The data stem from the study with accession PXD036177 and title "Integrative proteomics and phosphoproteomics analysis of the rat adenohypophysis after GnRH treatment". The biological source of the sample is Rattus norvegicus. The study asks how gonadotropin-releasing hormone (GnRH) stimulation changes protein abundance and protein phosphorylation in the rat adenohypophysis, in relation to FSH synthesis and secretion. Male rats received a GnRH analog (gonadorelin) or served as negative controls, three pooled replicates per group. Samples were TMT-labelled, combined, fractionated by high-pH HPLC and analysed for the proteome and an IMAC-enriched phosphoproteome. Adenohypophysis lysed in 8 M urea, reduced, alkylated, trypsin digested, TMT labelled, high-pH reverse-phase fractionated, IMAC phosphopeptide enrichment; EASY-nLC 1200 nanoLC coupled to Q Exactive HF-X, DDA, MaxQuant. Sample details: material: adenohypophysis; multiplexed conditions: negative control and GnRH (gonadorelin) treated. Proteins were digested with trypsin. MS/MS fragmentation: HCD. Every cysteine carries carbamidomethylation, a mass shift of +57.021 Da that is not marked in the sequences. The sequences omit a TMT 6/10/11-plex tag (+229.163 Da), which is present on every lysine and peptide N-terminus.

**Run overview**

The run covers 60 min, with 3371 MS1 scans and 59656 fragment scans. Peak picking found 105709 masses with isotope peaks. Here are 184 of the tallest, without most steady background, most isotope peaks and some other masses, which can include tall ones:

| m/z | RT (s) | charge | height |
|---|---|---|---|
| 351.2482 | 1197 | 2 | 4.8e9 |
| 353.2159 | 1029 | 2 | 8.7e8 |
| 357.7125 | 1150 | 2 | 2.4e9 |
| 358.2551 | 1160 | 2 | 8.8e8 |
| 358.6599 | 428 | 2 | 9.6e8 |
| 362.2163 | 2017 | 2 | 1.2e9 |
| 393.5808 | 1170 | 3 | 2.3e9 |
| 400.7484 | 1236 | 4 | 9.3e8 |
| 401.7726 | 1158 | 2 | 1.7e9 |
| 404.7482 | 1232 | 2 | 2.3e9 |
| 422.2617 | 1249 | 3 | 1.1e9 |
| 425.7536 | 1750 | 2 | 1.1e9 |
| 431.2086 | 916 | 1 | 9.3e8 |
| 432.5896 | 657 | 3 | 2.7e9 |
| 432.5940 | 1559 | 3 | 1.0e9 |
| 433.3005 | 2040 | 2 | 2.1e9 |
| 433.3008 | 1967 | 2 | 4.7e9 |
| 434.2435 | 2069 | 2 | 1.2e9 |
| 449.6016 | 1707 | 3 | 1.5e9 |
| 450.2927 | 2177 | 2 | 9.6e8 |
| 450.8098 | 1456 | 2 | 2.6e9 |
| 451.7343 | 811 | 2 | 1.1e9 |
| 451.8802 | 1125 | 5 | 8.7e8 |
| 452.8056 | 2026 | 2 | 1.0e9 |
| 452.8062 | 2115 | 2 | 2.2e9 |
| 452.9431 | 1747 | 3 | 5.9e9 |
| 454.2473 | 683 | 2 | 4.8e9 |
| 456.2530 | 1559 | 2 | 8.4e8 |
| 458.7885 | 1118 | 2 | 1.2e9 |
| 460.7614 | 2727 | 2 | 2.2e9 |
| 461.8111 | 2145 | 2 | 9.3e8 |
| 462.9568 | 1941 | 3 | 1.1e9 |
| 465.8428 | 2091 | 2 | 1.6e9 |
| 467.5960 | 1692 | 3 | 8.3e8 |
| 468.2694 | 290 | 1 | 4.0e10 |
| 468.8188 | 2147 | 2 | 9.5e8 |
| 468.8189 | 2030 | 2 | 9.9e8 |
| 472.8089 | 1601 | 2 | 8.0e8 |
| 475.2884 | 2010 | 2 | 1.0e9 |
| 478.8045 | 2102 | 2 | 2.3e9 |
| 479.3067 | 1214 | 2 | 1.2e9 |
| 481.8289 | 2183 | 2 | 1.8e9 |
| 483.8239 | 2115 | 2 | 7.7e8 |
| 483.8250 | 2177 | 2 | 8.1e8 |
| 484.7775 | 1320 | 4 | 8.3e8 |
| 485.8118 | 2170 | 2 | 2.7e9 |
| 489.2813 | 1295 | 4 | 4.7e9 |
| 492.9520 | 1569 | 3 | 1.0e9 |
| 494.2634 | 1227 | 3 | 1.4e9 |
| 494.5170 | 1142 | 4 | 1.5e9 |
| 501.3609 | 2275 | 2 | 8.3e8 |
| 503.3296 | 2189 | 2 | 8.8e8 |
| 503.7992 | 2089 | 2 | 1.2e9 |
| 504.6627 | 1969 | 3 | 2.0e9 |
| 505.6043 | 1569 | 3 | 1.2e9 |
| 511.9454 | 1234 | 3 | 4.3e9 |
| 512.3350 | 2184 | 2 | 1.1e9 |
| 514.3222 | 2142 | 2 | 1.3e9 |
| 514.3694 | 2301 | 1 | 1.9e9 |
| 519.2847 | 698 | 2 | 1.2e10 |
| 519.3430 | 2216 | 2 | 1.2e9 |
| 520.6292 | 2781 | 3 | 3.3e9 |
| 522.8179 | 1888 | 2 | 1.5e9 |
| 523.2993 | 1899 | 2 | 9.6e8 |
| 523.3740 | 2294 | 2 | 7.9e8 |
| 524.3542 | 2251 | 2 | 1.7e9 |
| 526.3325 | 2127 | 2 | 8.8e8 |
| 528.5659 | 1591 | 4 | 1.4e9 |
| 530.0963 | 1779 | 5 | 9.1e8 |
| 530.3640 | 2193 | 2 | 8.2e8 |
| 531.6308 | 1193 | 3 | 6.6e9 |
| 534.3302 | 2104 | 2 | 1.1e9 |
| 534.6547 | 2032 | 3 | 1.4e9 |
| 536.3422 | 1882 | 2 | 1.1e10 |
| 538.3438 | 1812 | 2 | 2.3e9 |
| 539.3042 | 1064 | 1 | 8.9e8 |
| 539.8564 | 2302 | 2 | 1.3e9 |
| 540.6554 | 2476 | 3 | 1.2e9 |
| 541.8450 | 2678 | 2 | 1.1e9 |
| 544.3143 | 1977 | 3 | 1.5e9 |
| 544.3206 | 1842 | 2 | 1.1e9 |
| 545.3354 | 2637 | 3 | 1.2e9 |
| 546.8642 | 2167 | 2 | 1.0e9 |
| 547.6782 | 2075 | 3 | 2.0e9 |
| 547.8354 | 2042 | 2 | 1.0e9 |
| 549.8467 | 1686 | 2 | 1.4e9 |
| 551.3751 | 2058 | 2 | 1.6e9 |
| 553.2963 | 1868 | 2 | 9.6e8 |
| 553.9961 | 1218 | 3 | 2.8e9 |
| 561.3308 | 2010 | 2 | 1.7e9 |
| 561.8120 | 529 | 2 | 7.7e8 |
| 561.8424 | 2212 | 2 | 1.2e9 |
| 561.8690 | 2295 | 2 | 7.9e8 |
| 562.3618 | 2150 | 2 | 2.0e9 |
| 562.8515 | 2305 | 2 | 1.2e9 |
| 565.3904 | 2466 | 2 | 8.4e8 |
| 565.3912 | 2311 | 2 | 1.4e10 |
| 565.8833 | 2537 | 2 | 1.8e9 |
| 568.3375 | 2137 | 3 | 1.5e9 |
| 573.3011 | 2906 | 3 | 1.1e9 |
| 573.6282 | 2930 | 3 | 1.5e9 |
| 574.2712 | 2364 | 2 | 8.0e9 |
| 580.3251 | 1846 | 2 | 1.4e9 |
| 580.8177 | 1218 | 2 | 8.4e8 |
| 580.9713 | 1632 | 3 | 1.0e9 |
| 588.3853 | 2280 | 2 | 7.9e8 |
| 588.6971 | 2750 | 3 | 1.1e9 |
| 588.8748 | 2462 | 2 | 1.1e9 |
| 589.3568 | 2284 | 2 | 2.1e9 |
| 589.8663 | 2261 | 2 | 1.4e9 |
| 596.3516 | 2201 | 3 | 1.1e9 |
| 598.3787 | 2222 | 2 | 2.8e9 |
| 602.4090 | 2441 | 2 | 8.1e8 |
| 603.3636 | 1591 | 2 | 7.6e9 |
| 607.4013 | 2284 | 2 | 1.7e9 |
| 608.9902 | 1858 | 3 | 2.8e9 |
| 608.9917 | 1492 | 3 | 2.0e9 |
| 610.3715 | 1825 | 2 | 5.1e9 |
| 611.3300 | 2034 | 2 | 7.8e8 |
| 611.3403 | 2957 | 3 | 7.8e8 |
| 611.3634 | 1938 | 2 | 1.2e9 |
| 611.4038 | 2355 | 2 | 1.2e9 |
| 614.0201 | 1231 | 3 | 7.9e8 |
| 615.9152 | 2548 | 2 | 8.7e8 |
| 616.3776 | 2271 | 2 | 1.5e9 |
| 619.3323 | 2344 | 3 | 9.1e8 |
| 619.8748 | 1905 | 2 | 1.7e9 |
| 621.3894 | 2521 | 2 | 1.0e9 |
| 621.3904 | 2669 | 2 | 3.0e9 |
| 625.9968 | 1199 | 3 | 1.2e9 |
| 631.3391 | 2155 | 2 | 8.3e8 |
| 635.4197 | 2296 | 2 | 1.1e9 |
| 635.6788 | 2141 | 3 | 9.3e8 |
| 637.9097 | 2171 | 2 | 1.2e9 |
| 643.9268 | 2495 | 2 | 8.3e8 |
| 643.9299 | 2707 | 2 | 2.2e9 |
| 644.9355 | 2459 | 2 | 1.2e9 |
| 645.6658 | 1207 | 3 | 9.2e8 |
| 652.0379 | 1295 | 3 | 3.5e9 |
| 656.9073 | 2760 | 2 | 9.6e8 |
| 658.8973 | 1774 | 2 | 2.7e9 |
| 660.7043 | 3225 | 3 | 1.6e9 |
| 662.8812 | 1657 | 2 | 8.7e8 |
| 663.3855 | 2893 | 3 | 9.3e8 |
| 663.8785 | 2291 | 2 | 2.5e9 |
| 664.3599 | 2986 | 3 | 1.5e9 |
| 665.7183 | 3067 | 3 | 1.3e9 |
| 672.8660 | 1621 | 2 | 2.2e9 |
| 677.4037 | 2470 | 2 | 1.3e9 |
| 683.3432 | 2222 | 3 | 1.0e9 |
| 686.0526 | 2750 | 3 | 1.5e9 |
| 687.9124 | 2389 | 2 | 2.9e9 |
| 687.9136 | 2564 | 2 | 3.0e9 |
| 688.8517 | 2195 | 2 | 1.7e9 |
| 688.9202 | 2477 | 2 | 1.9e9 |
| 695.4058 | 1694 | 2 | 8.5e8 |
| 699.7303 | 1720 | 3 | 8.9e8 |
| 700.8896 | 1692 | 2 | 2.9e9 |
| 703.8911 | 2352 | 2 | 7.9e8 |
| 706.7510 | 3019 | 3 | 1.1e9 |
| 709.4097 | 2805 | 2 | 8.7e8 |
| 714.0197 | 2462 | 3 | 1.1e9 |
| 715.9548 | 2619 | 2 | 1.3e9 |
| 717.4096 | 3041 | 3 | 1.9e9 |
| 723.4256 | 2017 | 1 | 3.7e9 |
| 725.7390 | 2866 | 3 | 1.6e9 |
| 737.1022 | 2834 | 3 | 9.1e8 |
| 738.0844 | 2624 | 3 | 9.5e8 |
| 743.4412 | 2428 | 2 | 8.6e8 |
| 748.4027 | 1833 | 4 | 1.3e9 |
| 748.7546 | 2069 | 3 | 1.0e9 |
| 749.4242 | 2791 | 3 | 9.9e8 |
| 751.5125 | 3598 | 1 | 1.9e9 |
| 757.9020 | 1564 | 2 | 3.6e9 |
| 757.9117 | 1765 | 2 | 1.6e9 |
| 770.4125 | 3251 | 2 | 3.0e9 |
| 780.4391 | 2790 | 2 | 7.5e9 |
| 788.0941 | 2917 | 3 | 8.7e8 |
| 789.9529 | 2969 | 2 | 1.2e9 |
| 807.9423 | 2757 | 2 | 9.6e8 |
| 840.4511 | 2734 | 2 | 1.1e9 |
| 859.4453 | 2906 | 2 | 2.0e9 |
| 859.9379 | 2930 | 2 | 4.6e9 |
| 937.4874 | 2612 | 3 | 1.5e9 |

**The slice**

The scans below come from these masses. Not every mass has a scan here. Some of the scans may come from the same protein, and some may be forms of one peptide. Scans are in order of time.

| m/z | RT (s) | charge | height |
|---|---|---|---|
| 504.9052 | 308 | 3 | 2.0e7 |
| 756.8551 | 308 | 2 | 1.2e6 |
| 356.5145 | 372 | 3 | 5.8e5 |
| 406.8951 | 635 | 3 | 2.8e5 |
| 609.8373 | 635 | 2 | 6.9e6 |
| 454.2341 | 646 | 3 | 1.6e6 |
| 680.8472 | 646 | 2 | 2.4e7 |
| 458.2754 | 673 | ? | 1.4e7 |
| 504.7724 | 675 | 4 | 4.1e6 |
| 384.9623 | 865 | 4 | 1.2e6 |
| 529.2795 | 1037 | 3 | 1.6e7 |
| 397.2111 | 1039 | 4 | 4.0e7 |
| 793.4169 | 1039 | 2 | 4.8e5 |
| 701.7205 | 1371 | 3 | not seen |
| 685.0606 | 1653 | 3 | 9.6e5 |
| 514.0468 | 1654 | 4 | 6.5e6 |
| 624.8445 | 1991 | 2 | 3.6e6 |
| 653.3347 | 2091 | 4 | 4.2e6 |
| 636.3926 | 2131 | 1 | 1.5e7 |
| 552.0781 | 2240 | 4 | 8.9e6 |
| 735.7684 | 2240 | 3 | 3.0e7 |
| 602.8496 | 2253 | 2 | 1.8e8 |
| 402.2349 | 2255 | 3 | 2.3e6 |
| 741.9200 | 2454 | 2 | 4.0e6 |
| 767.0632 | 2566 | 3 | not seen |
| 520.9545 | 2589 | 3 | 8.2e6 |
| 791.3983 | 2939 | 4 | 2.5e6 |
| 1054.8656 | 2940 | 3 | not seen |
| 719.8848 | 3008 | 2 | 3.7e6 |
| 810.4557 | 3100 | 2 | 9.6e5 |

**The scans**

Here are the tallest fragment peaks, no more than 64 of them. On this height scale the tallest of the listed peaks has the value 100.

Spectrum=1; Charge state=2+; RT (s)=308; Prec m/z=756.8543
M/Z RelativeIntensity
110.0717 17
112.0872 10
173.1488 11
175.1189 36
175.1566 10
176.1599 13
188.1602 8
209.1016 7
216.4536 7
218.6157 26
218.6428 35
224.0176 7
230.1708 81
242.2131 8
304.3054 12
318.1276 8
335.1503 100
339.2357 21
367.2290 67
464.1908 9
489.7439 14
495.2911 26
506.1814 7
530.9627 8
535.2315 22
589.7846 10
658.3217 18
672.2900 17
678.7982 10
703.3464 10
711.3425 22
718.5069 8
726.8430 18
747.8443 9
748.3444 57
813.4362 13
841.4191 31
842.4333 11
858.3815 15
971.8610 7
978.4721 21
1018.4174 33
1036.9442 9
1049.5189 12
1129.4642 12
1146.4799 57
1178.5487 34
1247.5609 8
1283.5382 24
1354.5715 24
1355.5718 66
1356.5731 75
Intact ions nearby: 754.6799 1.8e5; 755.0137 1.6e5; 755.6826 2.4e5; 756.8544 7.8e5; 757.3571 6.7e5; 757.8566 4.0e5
Fragment assignments: 175.1189 y1, 335.1503 y2, 464.1908 y3, 535.2315 y4, 672.2900 y5, 858.3815 y7, 1018.4174 y8, 1146.4799 y9, 367.2290 b1, 495.2911 b2, 841.4191 b5, 978.4721 b6, 489.7439 b6++, 1049.5189 b7, 1178.5487 b8, 589.7846 b8++, 318.1276 y2-NH3, 1129.4642 y9-NH3, 339.2357 a1, 747.8443 precursor-H2O++, 748.3444 precursor-NH3++, 209.1016 internal HA, 110.0717 imm. H, 112.0872 imm. R-NH3, 230.1708 whole tag
What it could be:
  HQCSVHAECR [0.99]

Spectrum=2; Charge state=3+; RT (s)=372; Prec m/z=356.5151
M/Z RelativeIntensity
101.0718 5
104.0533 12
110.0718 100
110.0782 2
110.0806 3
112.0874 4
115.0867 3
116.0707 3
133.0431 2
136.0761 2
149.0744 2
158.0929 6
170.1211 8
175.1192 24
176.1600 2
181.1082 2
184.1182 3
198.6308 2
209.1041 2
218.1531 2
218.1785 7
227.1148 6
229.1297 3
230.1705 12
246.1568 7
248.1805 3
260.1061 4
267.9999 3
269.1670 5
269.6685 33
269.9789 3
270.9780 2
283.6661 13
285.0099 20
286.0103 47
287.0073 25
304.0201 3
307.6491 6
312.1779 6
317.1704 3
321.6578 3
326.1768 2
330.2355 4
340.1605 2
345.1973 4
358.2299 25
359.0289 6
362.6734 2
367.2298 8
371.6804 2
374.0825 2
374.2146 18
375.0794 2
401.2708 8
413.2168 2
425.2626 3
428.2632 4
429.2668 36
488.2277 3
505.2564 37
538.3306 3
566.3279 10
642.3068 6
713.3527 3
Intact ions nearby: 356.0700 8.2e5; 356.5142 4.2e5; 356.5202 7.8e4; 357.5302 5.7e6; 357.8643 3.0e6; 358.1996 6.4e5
Fragment assignments: 227.1148 y2, 413.2168 y4, 367.2298 b1, 184.1182 b1++, 371.6804 b4++, 209.1041 y2-H2O, 362.6734 b4-H2O++, 101.0718 imm. Q, 110.0718 imm. H, 133.0431 imm. C(cam), 230.1705 whole tag
What it could be:
  HQCSVHA [0.30]
  anything else [0.70]

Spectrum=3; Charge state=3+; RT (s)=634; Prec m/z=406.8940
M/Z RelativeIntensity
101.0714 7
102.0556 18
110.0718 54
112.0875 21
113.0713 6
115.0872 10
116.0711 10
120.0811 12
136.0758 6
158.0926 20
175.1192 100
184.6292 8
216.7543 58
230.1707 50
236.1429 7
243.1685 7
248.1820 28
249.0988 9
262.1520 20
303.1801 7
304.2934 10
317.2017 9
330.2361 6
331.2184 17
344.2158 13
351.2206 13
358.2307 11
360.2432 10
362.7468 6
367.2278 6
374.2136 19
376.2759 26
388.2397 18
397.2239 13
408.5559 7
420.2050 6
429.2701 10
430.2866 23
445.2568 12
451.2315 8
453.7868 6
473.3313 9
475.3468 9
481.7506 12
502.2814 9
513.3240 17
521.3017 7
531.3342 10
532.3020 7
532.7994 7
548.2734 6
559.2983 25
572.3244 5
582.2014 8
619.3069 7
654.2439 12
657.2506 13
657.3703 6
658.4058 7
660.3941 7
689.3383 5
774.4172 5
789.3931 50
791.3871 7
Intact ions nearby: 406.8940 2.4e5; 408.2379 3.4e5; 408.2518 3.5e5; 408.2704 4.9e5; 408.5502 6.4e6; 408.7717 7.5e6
Fragment assignments: 175.1192 y1, 303.1801 y2, 374.2136 y3, 445.2568 y4, 502.2814 y5, 559.2983 y6, 789.3931 y8, 331.2184 b1, 430.2866 b2, 531.3342 b3, 774.4172 b6, 158.0926 y1-NH3, 513.3240 b3-H2O, 101.0714 imm. Q, 102.0556 imm. E, 112.0875 imm. R-NH3, 230.1707 whole tag
What it could be:
  TVTEGGAAQR [0.99]

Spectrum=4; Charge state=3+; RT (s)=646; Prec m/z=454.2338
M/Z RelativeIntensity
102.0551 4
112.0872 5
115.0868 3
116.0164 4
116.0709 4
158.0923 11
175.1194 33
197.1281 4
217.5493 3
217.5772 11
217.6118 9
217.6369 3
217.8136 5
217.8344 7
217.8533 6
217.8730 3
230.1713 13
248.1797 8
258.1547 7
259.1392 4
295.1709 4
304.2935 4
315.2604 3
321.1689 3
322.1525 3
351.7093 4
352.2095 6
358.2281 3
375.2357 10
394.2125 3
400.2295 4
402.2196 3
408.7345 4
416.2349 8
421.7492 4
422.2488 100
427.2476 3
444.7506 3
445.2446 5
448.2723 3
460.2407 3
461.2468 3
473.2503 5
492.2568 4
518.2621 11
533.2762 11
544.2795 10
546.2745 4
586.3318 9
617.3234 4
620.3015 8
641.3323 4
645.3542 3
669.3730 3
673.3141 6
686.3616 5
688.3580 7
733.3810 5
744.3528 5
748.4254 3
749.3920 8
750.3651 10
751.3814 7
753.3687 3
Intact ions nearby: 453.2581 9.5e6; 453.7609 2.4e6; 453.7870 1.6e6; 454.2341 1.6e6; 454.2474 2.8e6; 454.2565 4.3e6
Fragment assignments: 175.1194 y1, 400.2295 y3, 544.2795 y5, 673.3141 y6, 744.3528 y7, 358.2281 b1, 518.2621 b2, 617.3234 b3, 688.3580 b4, 158.0923 y1-NH3, 102.0551 imm. E, 112.0872 imm. R-NH3
What it could be:
  QCVAEGSPQR [0.99]

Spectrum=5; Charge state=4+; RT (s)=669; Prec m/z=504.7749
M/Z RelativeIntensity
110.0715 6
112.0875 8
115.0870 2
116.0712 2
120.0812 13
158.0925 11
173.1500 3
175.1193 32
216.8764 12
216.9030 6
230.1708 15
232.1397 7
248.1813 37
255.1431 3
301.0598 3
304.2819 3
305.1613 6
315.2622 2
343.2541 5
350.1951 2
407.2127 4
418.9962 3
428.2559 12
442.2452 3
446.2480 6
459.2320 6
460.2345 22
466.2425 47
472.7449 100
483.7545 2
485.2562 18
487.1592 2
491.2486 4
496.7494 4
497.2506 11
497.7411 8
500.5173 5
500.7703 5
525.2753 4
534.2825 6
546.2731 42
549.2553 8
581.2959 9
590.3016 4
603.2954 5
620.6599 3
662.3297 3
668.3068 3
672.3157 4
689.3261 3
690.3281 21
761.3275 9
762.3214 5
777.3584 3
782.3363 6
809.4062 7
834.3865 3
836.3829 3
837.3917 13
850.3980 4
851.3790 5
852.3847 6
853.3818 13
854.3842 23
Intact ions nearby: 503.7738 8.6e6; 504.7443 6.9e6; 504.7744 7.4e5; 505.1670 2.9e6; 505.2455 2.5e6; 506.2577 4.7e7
Fragment assignments: -
What it could be: unassigned

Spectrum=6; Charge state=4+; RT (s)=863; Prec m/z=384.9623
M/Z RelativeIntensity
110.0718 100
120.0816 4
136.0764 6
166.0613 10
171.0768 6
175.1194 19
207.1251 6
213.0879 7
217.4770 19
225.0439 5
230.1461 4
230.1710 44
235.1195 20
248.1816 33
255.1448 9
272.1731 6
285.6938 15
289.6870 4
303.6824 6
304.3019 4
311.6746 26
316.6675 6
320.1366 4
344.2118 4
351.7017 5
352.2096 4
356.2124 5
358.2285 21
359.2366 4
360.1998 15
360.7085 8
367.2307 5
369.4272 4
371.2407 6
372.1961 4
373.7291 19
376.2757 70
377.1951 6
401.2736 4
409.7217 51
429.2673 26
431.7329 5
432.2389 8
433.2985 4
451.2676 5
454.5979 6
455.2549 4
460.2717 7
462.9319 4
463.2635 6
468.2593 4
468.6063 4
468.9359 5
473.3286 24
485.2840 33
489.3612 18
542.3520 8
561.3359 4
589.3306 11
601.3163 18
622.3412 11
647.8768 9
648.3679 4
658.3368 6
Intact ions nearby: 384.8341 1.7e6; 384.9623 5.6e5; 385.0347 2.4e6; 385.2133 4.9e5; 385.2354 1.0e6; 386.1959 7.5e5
Fragment assignments: 175.1194 y1, 272.1731 y2, 371.2407 y3, 485.2840 y4, 622.3412 y5, 311.6746 y5++, 360.1998 y6++, 303.6824 b3++, 352.2096 b4++, 409.7217 b5++, 255.1448 y2-NH3, 468.2593 y4-NH3, 589.3306 b3-NH3, 110.0718 imm. H, 136.0764 imm. Y, 230.1710 whole tag
What it could be:
  RGYPDPHNVPR [0.99]

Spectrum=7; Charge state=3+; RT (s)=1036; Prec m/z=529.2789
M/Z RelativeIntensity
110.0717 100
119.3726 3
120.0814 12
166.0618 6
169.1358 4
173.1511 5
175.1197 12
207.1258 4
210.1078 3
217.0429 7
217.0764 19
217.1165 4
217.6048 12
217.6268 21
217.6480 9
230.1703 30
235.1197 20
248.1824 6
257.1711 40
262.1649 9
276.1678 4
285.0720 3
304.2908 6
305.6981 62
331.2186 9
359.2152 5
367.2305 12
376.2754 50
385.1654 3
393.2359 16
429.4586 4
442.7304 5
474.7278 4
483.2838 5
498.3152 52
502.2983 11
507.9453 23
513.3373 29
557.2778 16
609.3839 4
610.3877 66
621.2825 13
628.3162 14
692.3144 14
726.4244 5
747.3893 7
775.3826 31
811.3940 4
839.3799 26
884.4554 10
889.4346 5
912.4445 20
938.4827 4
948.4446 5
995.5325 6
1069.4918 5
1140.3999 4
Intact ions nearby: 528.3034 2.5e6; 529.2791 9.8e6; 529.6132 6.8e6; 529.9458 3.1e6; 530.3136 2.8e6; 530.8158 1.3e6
Fragment assignments: 376.2754 y1, 513.3373 y2, 257.1711 y2++, 610.3877 y3, 305.6981 y3++, 483.2838 y6++, 359.2152 b1, 621.2825 b3, 692.3144 b4, 839.3799 b5, 557.2778 b3-CH4SO, 628.3162 b4-CH4SO, 775.3826 b5-CH4SO, 912.4445 b6-CH4SO, 331.2186 a1, 507.9453 precursor-CH4SO+++, 207.1258 internal HP-CO, 235.1197 internal HP, 110.0717 imm. H, 120.0814 imm. F, 230.1703 whole tag
What it could be:
  EM(+15.99)DAFHPHK [0.99]

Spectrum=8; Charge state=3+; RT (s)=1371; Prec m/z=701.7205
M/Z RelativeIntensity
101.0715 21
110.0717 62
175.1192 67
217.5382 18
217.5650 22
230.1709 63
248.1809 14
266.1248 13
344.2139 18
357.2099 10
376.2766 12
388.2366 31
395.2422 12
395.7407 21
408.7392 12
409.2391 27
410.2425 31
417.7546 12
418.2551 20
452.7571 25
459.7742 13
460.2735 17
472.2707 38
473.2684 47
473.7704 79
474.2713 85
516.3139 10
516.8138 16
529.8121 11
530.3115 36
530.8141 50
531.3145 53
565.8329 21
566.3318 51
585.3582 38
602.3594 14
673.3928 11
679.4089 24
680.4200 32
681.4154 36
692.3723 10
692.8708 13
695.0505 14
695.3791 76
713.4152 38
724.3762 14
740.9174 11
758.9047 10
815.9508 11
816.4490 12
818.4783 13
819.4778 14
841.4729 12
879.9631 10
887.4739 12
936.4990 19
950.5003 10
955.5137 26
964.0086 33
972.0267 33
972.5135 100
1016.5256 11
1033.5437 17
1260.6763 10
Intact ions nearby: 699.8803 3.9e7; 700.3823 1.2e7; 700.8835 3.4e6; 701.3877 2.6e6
Fragment assignments: 175.1192 y1, 388.2366 y4++, 452.7571 y5++, 1033.5437 y6, 1260.6763 y8, 758.9047 y10++, 344.2139 b1, 472.2707 b2, 585.3582 b3, 713.4152 b4, 841.4729 b5, 955.5137 b6, 964.0086 b12++, 887.4739 y5-NH3, 1016.5256 y6-NH3, 695.0505 precursor-H2O+++, 695.3791 precursor-NH3+++, 101.0715 imm. Q, 230.1709 whole tag
What it could be:
  NQLQQNIEENKER as its M+2 isotope [0.99]

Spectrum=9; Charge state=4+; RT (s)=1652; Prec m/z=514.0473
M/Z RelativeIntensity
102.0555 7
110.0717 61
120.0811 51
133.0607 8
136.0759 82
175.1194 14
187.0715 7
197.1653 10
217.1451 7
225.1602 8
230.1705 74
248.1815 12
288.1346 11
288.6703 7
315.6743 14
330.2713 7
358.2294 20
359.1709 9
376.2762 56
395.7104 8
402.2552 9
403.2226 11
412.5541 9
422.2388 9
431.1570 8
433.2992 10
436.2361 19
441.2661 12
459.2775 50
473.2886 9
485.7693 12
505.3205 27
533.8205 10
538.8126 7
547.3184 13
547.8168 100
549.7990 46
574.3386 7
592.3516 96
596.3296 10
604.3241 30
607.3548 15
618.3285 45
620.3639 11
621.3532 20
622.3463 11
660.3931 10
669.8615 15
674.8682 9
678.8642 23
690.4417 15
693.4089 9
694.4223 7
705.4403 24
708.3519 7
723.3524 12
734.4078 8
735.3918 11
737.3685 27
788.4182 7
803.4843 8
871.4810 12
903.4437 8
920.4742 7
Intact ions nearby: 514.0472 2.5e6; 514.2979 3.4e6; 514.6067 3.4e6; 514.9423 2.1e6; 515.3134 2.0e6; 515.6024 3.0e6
Fragment assignments: 376.2762 y1, 505.3205 y2, 592.3516 y3, 705.4403 y4, 660.3931 y9++, 620.3639 b3, 734.4078 b4, 436.2361 b5++, 485.7693 b6++, 549.7990 b7++, 618.3285 b8++, 412.5541 b8+++, 674.8682 b9++, 574.3386 y3-H2O, 102.0555 imm. E, 110.0717 imm. H, 136.0759 imm. Y, 230.1705 whole tag
What it could be:
  VYQNHVQHLISEK [0.99]

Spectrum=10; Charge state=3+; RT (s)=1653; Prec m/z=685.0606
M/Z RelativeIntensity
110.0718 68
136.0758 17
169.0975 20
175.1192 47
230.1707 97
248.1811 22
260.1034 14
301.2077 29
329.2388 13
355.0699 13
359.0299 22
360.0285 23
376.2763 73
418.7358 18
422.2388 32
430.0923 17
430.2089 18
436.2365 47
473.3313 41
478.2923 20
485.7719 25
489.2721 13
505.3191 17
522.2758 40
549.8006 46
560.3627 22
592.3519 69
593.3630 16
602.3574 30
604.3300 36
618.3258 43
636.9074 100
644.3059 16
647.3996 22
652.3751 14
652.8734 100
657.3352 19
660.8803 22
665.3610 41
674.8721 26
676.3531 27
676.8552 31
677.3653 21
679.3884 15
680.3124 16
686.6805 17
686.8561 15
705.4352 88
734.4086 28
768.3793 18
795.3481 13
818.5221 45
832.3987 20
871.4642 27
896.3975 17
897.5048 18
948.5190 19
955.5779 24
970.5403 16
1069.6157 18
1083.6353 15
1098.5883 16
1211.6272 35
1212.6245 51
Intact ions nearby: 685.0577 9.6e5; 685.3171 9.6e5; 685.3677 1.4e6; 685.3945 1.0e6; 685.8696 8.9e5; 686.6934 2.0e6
The same neutral mass as scan 9, at another charge and at about the same time. Shared peaks include scan 9's b6++, b7++, b8++, b9++, y1, y2, y3 and y4.
Fragment assignments: 376.2763 y1, 505.3191 y2, 592.3519 y3, 705.4352 y4, 818.5221 y5, 955.5779 y6, 478.2923 y6++, 1083.6353 y7, 329.2388 b1, 734.4086 b4, 871.4642 b5, 436.2365 b5++, 970.5403 b6, 485.7719 b6++, 1098.5883 b7, 549.8006 b7++, 618.3258 b8++, 674.8721 b9++, 602.3574 b3-H2O, 679.3884 precursor-NH3+++, 110.0718 imm. H, 136.0758 imm. Y, 230.1707 whole tag
What it could be:
  VYQNHVQHLISEK [0.99]

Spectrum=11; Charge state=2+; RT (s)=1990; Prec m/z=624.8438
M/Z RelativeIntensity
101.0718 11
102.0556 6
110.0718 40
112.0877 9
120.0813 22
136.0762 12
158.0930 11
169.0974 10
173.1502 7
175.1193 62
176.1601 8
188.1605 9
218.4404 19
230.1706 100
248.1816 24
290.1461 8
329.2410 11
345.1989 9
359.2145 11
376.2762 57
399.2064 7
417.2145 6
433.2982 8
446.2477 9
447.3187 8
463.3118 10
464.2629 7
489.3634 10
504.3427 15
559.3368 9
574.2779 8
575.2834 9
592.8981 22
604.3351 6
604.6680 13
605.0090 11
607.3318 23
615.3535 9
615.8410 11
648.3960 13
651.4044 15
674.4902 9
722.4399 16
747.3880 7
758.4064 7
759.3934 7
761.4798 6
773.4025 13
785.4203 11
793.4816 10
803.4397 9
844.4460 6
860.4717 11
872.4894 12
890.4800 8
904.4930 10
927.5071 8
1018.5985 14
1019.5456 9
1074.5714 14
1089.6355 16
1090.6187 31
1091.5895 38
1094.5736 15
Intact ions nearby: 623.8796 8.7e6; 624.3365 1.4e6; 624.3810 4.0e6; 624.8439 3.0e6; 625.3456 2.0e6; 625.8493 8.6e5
Fragment assignments: 175.1193 y1, 464.2629 y4, 803.4397 y7, 890.4800 y8, 359.2145 b1, 446.2477 b2, 559.3368 b3, 785.4203 b5, 927.5071 b7, 1074.5714 b8, 158.0930 y1-NH3, 615.8410 precursor-H2O++, 102.0556 imm. E, 112.0877 imm. R-NH3, 120.0813 imm. F, 230.1706 whole tag
What it could be:
  ESLPEAAFR [0.99]

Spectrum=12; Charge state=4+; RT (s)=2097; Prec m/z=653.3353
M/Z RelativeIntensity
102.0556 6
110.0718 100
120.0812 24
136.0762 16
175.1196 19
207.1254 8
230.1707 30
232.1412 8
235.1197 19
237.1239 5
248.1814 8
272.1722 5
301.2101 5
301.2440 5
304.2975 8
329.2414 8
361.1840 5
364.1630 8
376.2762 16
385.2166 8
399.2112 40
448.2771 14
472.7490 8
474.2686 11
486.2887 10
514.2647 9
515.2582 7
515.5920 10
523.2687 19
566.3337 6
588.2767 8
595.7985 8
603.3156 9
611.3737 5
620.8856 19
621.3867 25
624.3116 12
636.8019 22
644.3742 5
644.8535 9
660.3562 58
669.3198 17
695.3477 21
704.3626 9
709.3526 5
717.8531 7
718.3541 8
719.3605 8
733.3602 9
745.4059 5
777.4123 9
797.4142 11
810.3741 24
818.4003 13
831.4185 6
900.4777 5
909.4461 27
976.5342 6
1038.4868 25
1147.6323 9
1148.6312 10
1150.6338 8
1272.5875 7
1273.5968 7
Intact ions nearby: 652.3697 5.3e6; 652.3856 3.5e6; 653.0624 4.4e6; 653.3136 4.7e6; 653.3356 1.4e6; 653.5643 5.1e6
Fragment assignments: 175.1196 y1, 232.1412 y2, 361.1840 y3, 474.2686 y4, 603.3156 y5, 704.3626 y6, 818.4003 y7, 486.2887 b2, 777.4123 b5, 733.3602 b11++, 831.4185 b13-H2O++, 102.0556 imm. E, 110.0718 imm. H, 120.0812 imm. F, 230.1707 whole tag
What it could be:
  QQFSGIDEHGHLTINTELEGR [0.99]

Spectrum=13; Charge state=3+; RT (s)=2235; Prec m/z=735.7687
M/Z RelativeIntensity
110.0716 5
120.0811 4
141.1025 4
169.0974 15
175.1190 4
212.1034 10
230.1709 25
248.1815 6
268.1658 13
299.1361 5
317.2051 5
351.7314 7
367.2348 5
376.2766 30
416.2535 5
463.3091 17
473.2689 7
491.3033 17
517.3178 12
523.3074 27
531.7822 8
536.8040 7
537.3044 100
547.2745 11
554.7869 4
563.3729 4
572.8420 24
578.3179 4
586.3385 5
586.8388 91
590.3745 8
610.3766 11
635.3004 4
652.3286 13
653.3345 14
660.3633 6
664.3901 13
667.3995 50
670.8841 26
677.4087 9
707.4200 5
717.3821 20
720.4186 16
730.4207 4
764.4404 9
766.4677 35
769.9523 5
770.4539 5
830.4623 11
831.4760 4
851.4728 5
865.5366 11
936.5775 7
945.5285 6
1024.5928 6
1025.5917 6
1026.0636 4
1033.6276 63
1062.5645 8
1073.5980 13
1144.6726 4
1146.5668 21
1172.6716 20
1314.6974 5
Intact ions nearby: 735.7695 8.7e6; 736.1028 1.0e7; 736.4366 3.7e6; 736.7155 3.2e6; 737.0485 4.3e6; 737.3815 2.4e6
Fragment assignments: 376.2766 y1, 463.3091 y2, 610.3766 y3, 667.3995 y4, 766.4677 y5, 865.5366 y6, 936.5775 y7, 1033.6276 y8, 517.3178 y8++, 351.7314 b2++, 416.2535 b3++, 1073.5980 b5, 537.3044 b5++, 1172.6716 b6, 586.8388 b6++, 670.8841 b8++, 720.4186 b9++, 769.9523 b10++, 1144.6726 a6, 141.1025 internal PA-CO, 169.0974 internal PA, 268.1658 internal VPA, 367.2348 internal VPAV, 120.0811 imm. F, 230.1709 whole tag, 770.4539 b10++ iso1
What it could be:
  KDENQVPAVVGFSK [0.99]

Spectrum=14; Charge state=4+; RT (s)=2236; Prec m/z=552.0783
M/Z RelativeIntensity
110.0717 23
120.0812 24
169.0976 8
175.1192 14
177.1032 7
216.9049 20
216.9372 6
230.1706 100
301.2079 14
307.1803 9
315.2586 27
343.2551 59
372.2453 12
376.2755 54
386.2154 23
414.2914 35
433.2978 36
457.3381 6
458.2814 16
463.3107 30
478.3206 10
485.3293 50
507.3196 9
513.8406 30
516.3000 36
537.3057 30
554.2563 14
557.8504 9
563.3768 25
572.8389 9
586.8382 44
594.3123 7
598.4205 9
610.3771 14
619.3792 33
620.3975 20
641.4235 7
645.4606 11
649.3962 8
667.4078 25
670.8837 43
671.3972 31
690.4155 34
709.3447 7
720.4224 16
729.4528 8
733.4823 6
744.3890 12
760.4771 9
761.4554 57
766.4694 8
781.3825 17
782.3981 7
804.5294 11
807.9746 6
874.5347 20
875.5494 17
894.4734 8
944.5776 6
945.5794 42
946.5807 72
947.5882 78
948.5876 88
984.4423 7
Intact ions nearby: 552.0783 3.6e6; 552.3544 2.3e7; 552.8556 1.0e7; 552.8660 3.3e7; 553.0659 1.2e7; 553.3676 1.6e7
The same neutral mass as scan 13, at another charge and at about the same time. Recurring here: scan 13's b6++, b8++, b9++, y1, y2, y3, y4 and y5.
Fragment assignments: 376.2755 y1, 463.3107 y2, 610.3771 y3, 667.4078 y4, 766.4694 y5, 537.3057 b5++, 586.8382 b6++, 670.8837 b8++, 720.4224 b9++, 649.3962 y4-H2O, 557.8504 y9-H2O++, 120.0812 imm. F, 230.1706 whole tag
What it could be:
  KDENQVPAVVGFSK [0.99]

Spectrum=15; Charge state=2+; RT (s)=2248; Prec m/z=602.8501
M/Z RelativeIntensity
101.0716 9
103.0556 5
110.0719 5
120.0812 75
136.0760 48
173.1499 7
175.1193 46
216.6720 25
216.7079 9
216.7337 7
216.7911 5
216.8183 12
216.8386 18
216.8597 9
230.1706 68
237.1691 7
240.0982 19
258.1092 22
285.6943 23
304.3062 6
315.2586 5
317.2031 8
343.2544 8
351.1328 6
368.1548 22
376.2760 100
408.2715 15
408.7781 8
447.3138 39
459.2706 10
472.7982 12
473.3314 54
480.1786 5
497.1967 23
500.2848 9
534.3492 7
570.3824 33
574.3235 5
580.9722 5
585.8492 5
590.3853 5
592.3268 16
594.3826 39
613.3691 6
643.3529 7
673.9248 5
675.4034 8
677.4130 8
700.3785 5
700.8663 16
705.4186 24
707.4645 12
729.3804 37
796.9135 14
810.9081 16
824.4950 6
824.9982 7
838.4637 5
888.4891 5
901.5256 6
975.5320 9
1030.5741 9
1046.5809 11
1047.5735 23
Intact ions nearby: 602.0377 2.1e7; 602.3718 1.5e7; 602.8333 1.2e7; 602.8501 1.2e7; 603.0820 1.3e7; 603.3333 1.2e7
Fragment assignments: 175.1193 y1, 500.2848 y4, 613.3691 y5, 888.4891 y7, 317.2031 b1, 592.3268 b3, 705.4186 b4, 901.5256 b6, 1030.5741 b7, 574.3235 b3-H2O, 101.0716 imm. Q, 120.0812 imm. F, 230.1706 whole tag
What it could be:
  SFQLPVER [0.99]

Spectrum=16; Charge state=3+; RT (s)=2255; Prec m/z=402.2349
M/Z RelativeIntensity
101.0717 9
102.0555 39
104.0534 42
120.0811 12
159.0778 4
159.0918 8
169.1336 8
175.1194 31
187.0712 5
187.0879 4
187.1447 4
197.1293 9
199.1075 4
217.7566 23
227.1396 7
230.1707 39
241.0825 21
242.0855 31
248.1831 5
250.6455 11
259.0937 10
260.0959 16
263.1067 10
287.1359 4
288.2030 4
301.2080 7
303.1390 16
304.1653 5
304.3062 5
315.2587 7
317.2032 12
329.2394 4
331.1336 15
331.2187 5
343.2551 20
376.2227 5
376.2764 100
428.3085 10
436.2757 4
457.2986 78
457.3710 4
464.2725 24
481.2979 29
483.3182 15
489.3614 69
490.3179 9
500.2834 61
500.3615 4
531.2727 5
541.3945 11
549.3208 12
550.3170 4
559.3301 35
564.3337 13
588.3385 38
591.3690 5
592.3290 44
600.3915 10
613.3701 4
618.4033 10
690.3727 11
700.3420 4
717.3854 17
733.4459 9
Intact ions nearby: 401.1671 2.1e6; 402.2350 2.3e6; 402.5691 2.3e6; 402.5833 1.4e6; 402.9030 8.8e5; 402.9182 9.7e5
Same neutral mass as scan 15, in a different charge state and at about the same time. Shared peaks include that scan's b1, b3, y1, y4 and y5.
Fragment assignments: 175.1194 y1, 304.1653 y2, 500.2834 y4, 250.6455 y4++, 613.3701 y5, 317.2032 b1, 464.2725 b2, 592.3290 b3, 287.1359 y2-NH3, 436.2757 a2, 564.3337 a3, 101.0717 imm. Q, 102.0555 imm. E, 120.0811 imm. F, 230.1707 whole tag
What it could be:
  SFQLPVER [0.98]

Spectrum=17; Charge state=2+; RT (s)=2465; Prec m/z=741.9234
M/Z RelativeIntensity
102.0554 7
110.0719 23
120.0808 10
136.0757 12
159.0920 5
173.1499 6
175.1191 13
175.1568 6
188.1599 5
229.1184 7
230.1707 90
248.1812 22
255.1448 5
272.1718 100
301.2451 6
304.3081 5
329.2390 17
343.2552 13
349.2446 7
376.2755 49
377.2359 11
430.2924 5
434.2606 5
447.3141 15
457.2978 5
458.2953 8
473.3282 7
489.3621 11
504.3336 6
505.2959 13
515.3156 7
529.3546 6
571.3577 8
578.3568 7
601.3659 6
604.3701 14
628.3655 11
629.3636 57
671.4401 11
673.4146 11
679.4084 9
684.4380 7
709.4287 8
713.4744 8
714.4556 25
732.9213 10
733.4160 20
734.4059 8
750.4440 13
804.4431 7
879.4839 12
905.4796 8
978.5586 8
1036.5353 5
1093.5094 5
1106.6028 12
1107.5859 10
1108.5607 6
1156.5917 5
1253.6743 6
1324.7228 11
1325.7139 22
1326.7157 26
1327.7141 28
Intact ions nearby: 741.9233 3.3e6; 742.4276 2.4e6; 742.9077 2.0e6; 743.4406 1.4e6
Fragment assignments: 376.2755 y1, 447.3141 y2, 578.3568 y3, 679.4084 y4, 750.4440 y5, 879.4839 y6, 978.5586 y7, 1106.6028 y9, 377.2359 b1, 434.2606 b2, 505.2959 b3, 604.3701 b4, 733.4160 b5, 804.4431 b6, 905.4796 b7, 1036.5353 b8, 1107.5859 b9, 430.2924 y2-NH3, 349.2446 a1, 732.9213 precursor-H2O++, 102.0554 imm. E, 120.0808 imm. F, 230.1707 whole tag
What it could be:
  FGAVEATMAK [0.99]

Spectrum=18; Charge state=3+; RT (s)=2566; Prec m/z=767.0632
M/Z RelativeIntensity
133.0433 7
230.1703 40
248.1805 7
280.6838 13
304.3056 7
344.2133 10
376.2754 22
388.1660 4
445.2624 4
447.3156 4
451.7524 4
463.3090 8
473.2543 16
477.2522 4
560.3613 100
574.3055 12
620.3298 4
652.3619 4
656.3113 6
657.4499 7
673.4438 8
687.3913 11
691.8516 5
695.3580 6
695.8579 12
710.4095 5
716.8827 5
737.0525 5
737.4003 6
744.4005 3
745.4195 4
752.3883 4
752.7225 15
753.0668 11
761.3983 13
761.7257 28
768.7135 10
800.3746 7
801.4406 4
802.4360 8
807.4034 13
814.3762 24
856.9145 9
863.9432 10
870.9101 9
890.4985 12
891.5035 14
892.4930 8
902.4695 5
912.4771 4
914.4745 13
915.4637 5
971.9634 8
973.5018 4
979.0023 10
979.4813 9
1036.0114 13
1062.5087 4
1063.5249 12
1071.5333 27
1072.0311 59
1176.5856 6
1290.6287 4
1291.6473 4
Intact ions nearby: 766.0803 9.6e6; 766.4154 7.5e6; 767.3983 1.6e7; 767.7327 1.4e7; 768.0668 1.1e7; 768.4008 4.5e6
Fragment assignments: -
What it could be: no confident match

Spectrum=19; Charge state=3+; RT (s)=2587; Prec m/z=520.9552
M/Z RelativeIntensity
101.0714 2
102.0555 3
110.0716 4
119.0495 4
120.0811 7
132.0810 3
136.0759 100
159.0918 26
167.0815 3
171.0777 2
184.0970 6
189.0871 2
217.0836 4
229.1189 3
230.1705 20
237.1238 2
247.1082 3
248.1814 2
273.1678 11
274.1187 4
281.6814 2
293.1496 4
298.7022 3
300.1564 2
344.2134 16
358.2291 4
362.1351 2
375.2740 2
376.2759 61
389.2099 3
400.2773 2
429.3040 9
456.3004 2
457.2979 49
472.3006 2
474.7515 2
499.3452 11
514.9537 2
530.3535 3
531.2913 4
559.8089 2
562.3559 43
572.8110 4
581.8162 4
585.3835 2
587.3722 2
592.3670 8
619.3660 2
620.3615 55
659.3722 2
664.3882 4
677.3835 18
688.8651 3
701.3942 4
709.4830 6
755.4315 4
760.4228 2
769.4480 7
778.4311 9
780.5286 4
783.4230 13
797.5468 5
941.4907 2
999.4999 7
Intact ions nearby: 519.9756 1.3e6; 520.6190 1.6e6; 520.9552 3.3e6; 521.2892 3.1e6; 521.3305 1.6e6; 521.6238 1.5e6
Fragment assignments: 376.2759 y1, 562.3559 y2, 281.6814 y2++, 677.3835 y3, 778.4311 y4, 941.4907 y5, 344.2134 b1, 457.2979 b2, 620.3615 b3, 783.4230 b4, 999.4999 b6, 273.1678 y2-NH3++, 659.3722 y3-H2O, 760.4228 y4-H2O, 429.3040 a2, 592.3670 a3, 755.4315 a4, 514.9537 precursor-H2O+++, 189.0871 internal TD-CO, 217.0836 internal TD, 136.0759 imm. Y, 159.0918 imm. W, 230.1705 whole tag
What it could be:
  NLYYTDWK [0.99]

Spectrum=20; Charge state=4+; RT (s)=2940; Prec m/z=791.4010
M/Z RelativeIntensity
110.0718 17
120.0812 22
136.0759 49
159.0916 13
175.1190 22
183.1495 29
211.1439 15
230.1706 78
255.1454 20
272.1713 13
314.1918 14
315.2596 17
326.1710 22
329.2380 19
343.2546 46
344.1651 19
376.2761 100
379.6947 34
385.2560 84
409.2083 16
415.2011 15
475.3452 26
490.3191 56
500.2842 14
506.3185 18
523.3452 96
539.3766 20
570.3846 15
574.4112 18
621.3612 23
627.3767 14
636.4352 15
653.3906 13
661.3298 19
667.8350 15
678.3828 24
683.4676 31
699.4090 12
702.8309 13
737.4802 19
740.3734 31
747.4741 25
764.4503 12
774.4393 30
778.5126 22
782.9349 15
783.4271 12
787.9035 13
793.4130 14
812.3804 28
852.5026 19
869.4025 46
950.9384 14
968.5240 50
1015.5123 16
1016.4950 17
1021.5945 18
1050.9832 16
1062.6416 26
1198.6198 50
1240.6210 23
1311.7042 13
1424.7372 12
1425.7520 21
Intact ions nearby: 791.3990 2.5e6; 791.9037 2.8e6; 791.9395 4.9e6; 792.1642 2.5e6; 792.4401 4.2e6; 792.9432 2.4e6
Fragment assignments: 376.2761 y1, 523.3452 y2, 636.4352 y3, 737.4802 y4, 852.5026 y5, 1062.6416 y7, 329.2380 b1, 539.3766 b3, 747.4741 b5, 667.8350 b10++, 812.3804 b13++, 869.4025 b14++, 950.9384 b15++, 1050.9832 b17++, 506.3185 y2-NH3, 326.1710 internal PLD, 110.0718 imm. H, 120.0812 imm. F, 136.0759 imm. Y, 230.1706 whole tag
What it could be:
  VPLAHPEDMDSSDNYAEPLDTIFK [0.99]
Probably co-isolated: LYFLSTEDLPR/2 at m/z 791.94, with 175.1190 y1, 272.1713 y2, 385.2560 y3, 500.2842 y4, 653.3906 b3, 1198.6198 b8, 1240.6210 y10, 1311.7042 b9

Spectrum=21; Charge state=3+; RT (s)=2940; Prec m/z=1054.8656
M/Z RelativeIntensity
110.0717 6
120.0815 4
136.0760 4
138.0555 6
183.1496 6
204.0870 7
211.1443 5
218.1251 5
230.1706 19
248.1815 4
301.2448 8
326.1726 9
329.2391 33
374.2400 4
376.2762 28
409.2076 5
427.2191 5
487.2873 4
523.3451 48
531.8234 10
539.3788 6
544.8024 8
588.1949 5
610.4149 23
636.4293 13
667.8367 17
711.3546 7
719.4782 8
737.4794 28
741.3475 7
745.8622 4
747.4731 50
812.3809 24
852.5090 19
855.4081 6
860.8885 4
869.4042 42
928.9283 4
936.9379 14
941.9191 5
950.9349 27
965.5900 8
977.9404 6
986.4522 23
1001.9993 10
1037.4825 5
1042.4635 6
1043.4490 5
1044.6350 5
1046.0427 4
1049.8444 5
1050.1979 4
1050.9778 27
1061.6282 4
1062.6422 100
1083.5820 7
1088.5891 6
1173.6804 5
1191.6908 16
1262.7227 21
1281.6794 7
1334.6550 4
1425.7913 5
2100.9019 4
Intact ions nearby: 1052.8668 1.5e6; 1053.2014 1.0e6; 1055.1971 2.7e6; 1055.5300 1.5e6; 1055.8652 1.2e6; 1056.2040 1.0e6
The same neutral mass as scan 20, at another charge and at about the same time. Shared peaks include that scan's b15++, b17++, y1, y2, y3, y4, y5 and y7.
Fragment assignments: 376.2762 y1, 523.3451 y2, 636.4293 y3, 737.4794 y4, 852.5090 y5, 965.5900 y6, 1062.6422 y7, 531.8234 y7++, 1191.6908 y8, 1262.7227 y9, 1425.7913 y10, 329.2391 b1, 539.3788 b3, 610.4149 b4, 747.4731 b5, 374.2400 b5++, 487.2873 b7++, 1088.5891 b8, 544.8024 b8++, 1334.6550 b10, 667.8367 b10++, 711.3546 b11++, 812.3809 b13++, 869.4042 b14++, 950.9349 b15++, 986.4522 b16++, 1050.9778 b17++, 1044.6350 y7-H2O, 1173.6804 y8-H2O, 745.8622 b12-H2O++, 860.8885 b14-NH3++, 977.9404 b16-NH3++, 1042.4635 b17-NH3++, 301.2448 a1, 719.4782 a5, 183.1496 internal PL-CO, 211.1443 internal PL, 326.1726 internal PLD, 427.2191 internal PLDT, 588.1949 internal PEDMD, 110.0717 imm. H, 120.0815 imm. F, 136.0760 imm. Y, 230.1706 whole tag
What it could be:
  VPLAHPEDMDSSDNYAEPLDTIFK [0.99]

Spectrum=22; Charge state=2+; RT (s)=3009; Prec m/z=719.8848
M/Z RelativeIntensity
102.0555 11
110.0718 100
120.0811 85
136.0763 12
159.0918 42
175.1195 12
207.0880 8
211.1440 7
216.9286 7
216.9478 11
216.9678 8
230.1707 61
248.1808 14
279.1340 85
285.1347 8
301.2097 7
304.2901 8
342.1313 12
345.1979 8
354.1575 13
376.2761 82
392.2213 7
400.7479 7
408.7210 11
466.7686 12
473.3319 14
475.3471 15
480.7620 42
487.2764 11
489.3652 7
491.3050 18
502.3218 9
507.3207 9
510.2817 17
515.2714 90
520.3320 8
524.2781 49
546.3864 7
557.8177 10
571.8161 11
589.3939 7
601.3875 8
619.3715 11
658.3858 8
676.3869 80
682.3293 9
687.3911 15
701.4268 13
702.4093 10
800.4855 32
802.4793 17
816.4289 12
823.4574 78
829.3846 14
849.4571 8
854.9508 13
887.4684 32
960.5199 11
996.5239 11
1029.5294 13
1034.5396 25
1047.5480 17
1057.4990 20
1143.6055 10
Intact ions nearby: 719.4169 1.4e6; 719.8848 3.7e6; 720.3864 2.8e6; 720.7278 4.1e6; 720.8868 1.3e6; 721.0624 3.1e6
Fragment assignments: 279.1340 y2, 392.2213 y3, 301.2097 b1, 676.3869 b4, 823.4574 b5, 960.5199 b6, 480.7620 b6++, 1047.5480 b7, 524.2781 b7++, 658.3858 b4-H2O, 1029.5294 b7-H2O, 515.2714 b7-H2O++, 571.8161 b8-H2O++, 211.1440 internal LP, 285.1347 internal FH, 110.0718 imm. H, 120.0811 imm. F, 136.0763 imm. Y, 230.1707 whole tag
What it could be:
  AFLDFHSLPY [0.95]

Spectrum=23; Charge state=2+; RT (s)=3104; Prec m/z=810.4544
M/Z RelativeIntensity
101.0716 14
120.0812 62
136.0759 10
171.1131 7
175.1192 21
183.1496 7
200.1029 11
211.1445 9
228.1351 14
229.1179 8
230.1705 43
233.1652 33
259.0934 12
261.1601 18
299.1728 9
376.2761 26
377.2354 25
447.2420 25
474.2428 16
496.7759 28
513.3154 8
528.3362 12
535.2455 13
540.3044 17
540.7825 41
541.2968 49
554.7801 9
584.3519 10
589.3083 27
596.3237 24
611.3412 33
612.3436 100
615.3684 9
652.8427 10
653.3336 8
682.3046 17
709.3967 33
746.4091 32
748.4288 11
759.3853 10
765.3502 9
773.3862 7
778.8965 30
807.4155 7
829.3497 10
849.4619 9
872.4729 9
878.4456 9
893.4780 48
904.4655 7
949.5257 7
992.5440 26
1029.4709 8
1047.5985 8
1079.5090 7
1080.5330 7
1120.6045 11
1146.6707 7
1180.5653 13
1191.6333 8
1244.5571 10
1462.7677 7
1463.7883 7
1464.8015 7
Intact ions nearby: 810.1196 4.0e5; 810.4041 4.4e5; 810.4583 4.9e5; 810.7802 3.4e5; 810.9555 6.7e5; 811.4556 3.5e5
Fragment assignments: 175.1192 y1, 748.4288 y6, 1047.5985 y8, 1146.6707 y9, 474.2428 b2, 759.3853 b4, 872.4729 b5, 136.0759 imm. Y, 230.1705 whole tag
What it could be:
  EDVWLPLISYR [0.90]

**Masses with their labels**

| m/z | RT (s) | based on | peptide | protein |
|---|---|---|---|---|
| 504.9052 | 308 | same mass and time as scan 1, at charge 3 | HQCSVHAECR | Nid1 |
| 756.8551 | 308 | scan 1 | HQCSVHAECR | Nid1 |
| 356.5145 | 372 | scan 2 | HQCSVHA (only a guess) | Nid1, if the peptide is right |
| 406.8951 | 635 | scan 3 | TVTEGGAAQR | Ppp1r9a |
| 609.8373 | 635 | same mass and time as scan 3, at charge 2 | TVTEGGAAQR | Ppp1r9a |
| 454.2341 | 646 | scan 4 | QCVAEGSPQR | Nid1 |
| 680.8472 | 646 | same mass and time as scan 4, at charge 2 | QCVAEGSPQR | Nid1 |
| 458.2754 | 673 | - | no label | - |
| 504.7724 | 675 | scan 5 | no label | - |
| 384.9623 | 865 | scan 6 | RGYPDPHNVPR | Nid1 |
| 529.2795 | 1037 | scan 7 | EM(+15.99)DAFHPHK | Nid1 |
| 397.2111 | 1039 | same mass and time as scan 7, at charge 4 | EM(+15.99)DAFHPHK | Nid1 |
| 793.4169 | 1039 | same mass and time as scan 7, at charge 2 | EM(+15.99)DAFHPHK | Nid1 |
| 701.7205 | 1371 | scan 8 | NQLQQNIEENKER as its M+2 isotope | Ppp1r9a |
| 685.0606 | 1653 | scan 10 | VYQNHVQHLISEK | Arhgap5 |
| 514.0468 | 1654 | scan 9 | VYQNHVQHLISEK | Arhgap5 |
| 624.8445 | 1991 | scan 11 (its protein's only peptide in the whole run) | ESLPEAAFR | Tasor2 (rests on one peptide) |
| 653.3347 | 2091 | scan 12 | QQFSGIDEHGHLTINTELEGR | Nid1 |
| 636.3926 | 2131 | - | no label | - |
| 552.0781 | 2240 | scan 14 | KDENQVPAVVGFSK | Nid1 |
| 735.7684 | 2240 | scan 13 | KDENQVPAVVGFSK | Nid1 |
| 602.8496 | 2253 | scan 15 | SFQLPVER | Nid1 |
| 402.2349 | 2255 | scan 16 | SFQLPVER | Nid1 |
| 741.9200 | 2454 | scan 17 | FGAVEATMAK | Ptges2 |
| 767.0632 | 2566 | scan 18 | no label | - |
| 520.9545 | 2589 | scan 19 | NLYYTDWK | Nid1 |
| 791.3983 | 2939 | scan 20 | VPLAHPEDMDSSDNYAEPLDTIFK | Arhgap5 |
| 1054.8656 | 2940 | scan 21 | VPLAHPEDMDSSDNYAEPLDTIFK | Arhgap5 |
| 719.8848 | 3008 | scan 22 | AFLDFHSLPY | Ptges2 |
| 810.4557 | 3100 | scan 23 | EDVWLPLISYR | Stag1 |

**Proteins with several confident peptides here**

- Scans 1, 4, 6, 7, 12, 13, 14, 15, 16 and 19: 8 peptides of Nidogen 1 (Nid1, F1LM84). These scans cover residues 210-223, 319-329, 351-358, 394-403, 423-432, 534-554, 1161-1168 and 1182-1190 of its 1246 residues. Scan 2 may belong here too.
- Scans 3 and 8: 2 peptides of Neurabin-1 (Ppp1r9a, O35867). These scans cover residues 539-548 and 717-729 of its 1095 residues.
- Scans 9, 10, 20 and 21: 2 peptides of Rho GTPase-activating protein 5 (Arhgap5, A6HBI5). These scans cover residues 413-425 and 1077-1100 of its 1503 residues.
- Scans 17 and 22: 2 peptides of Prostaglandin E synthase 2 (Ptges2, D4AE56). These scans cover residues 117-126 and 269-278 of its 392 residues.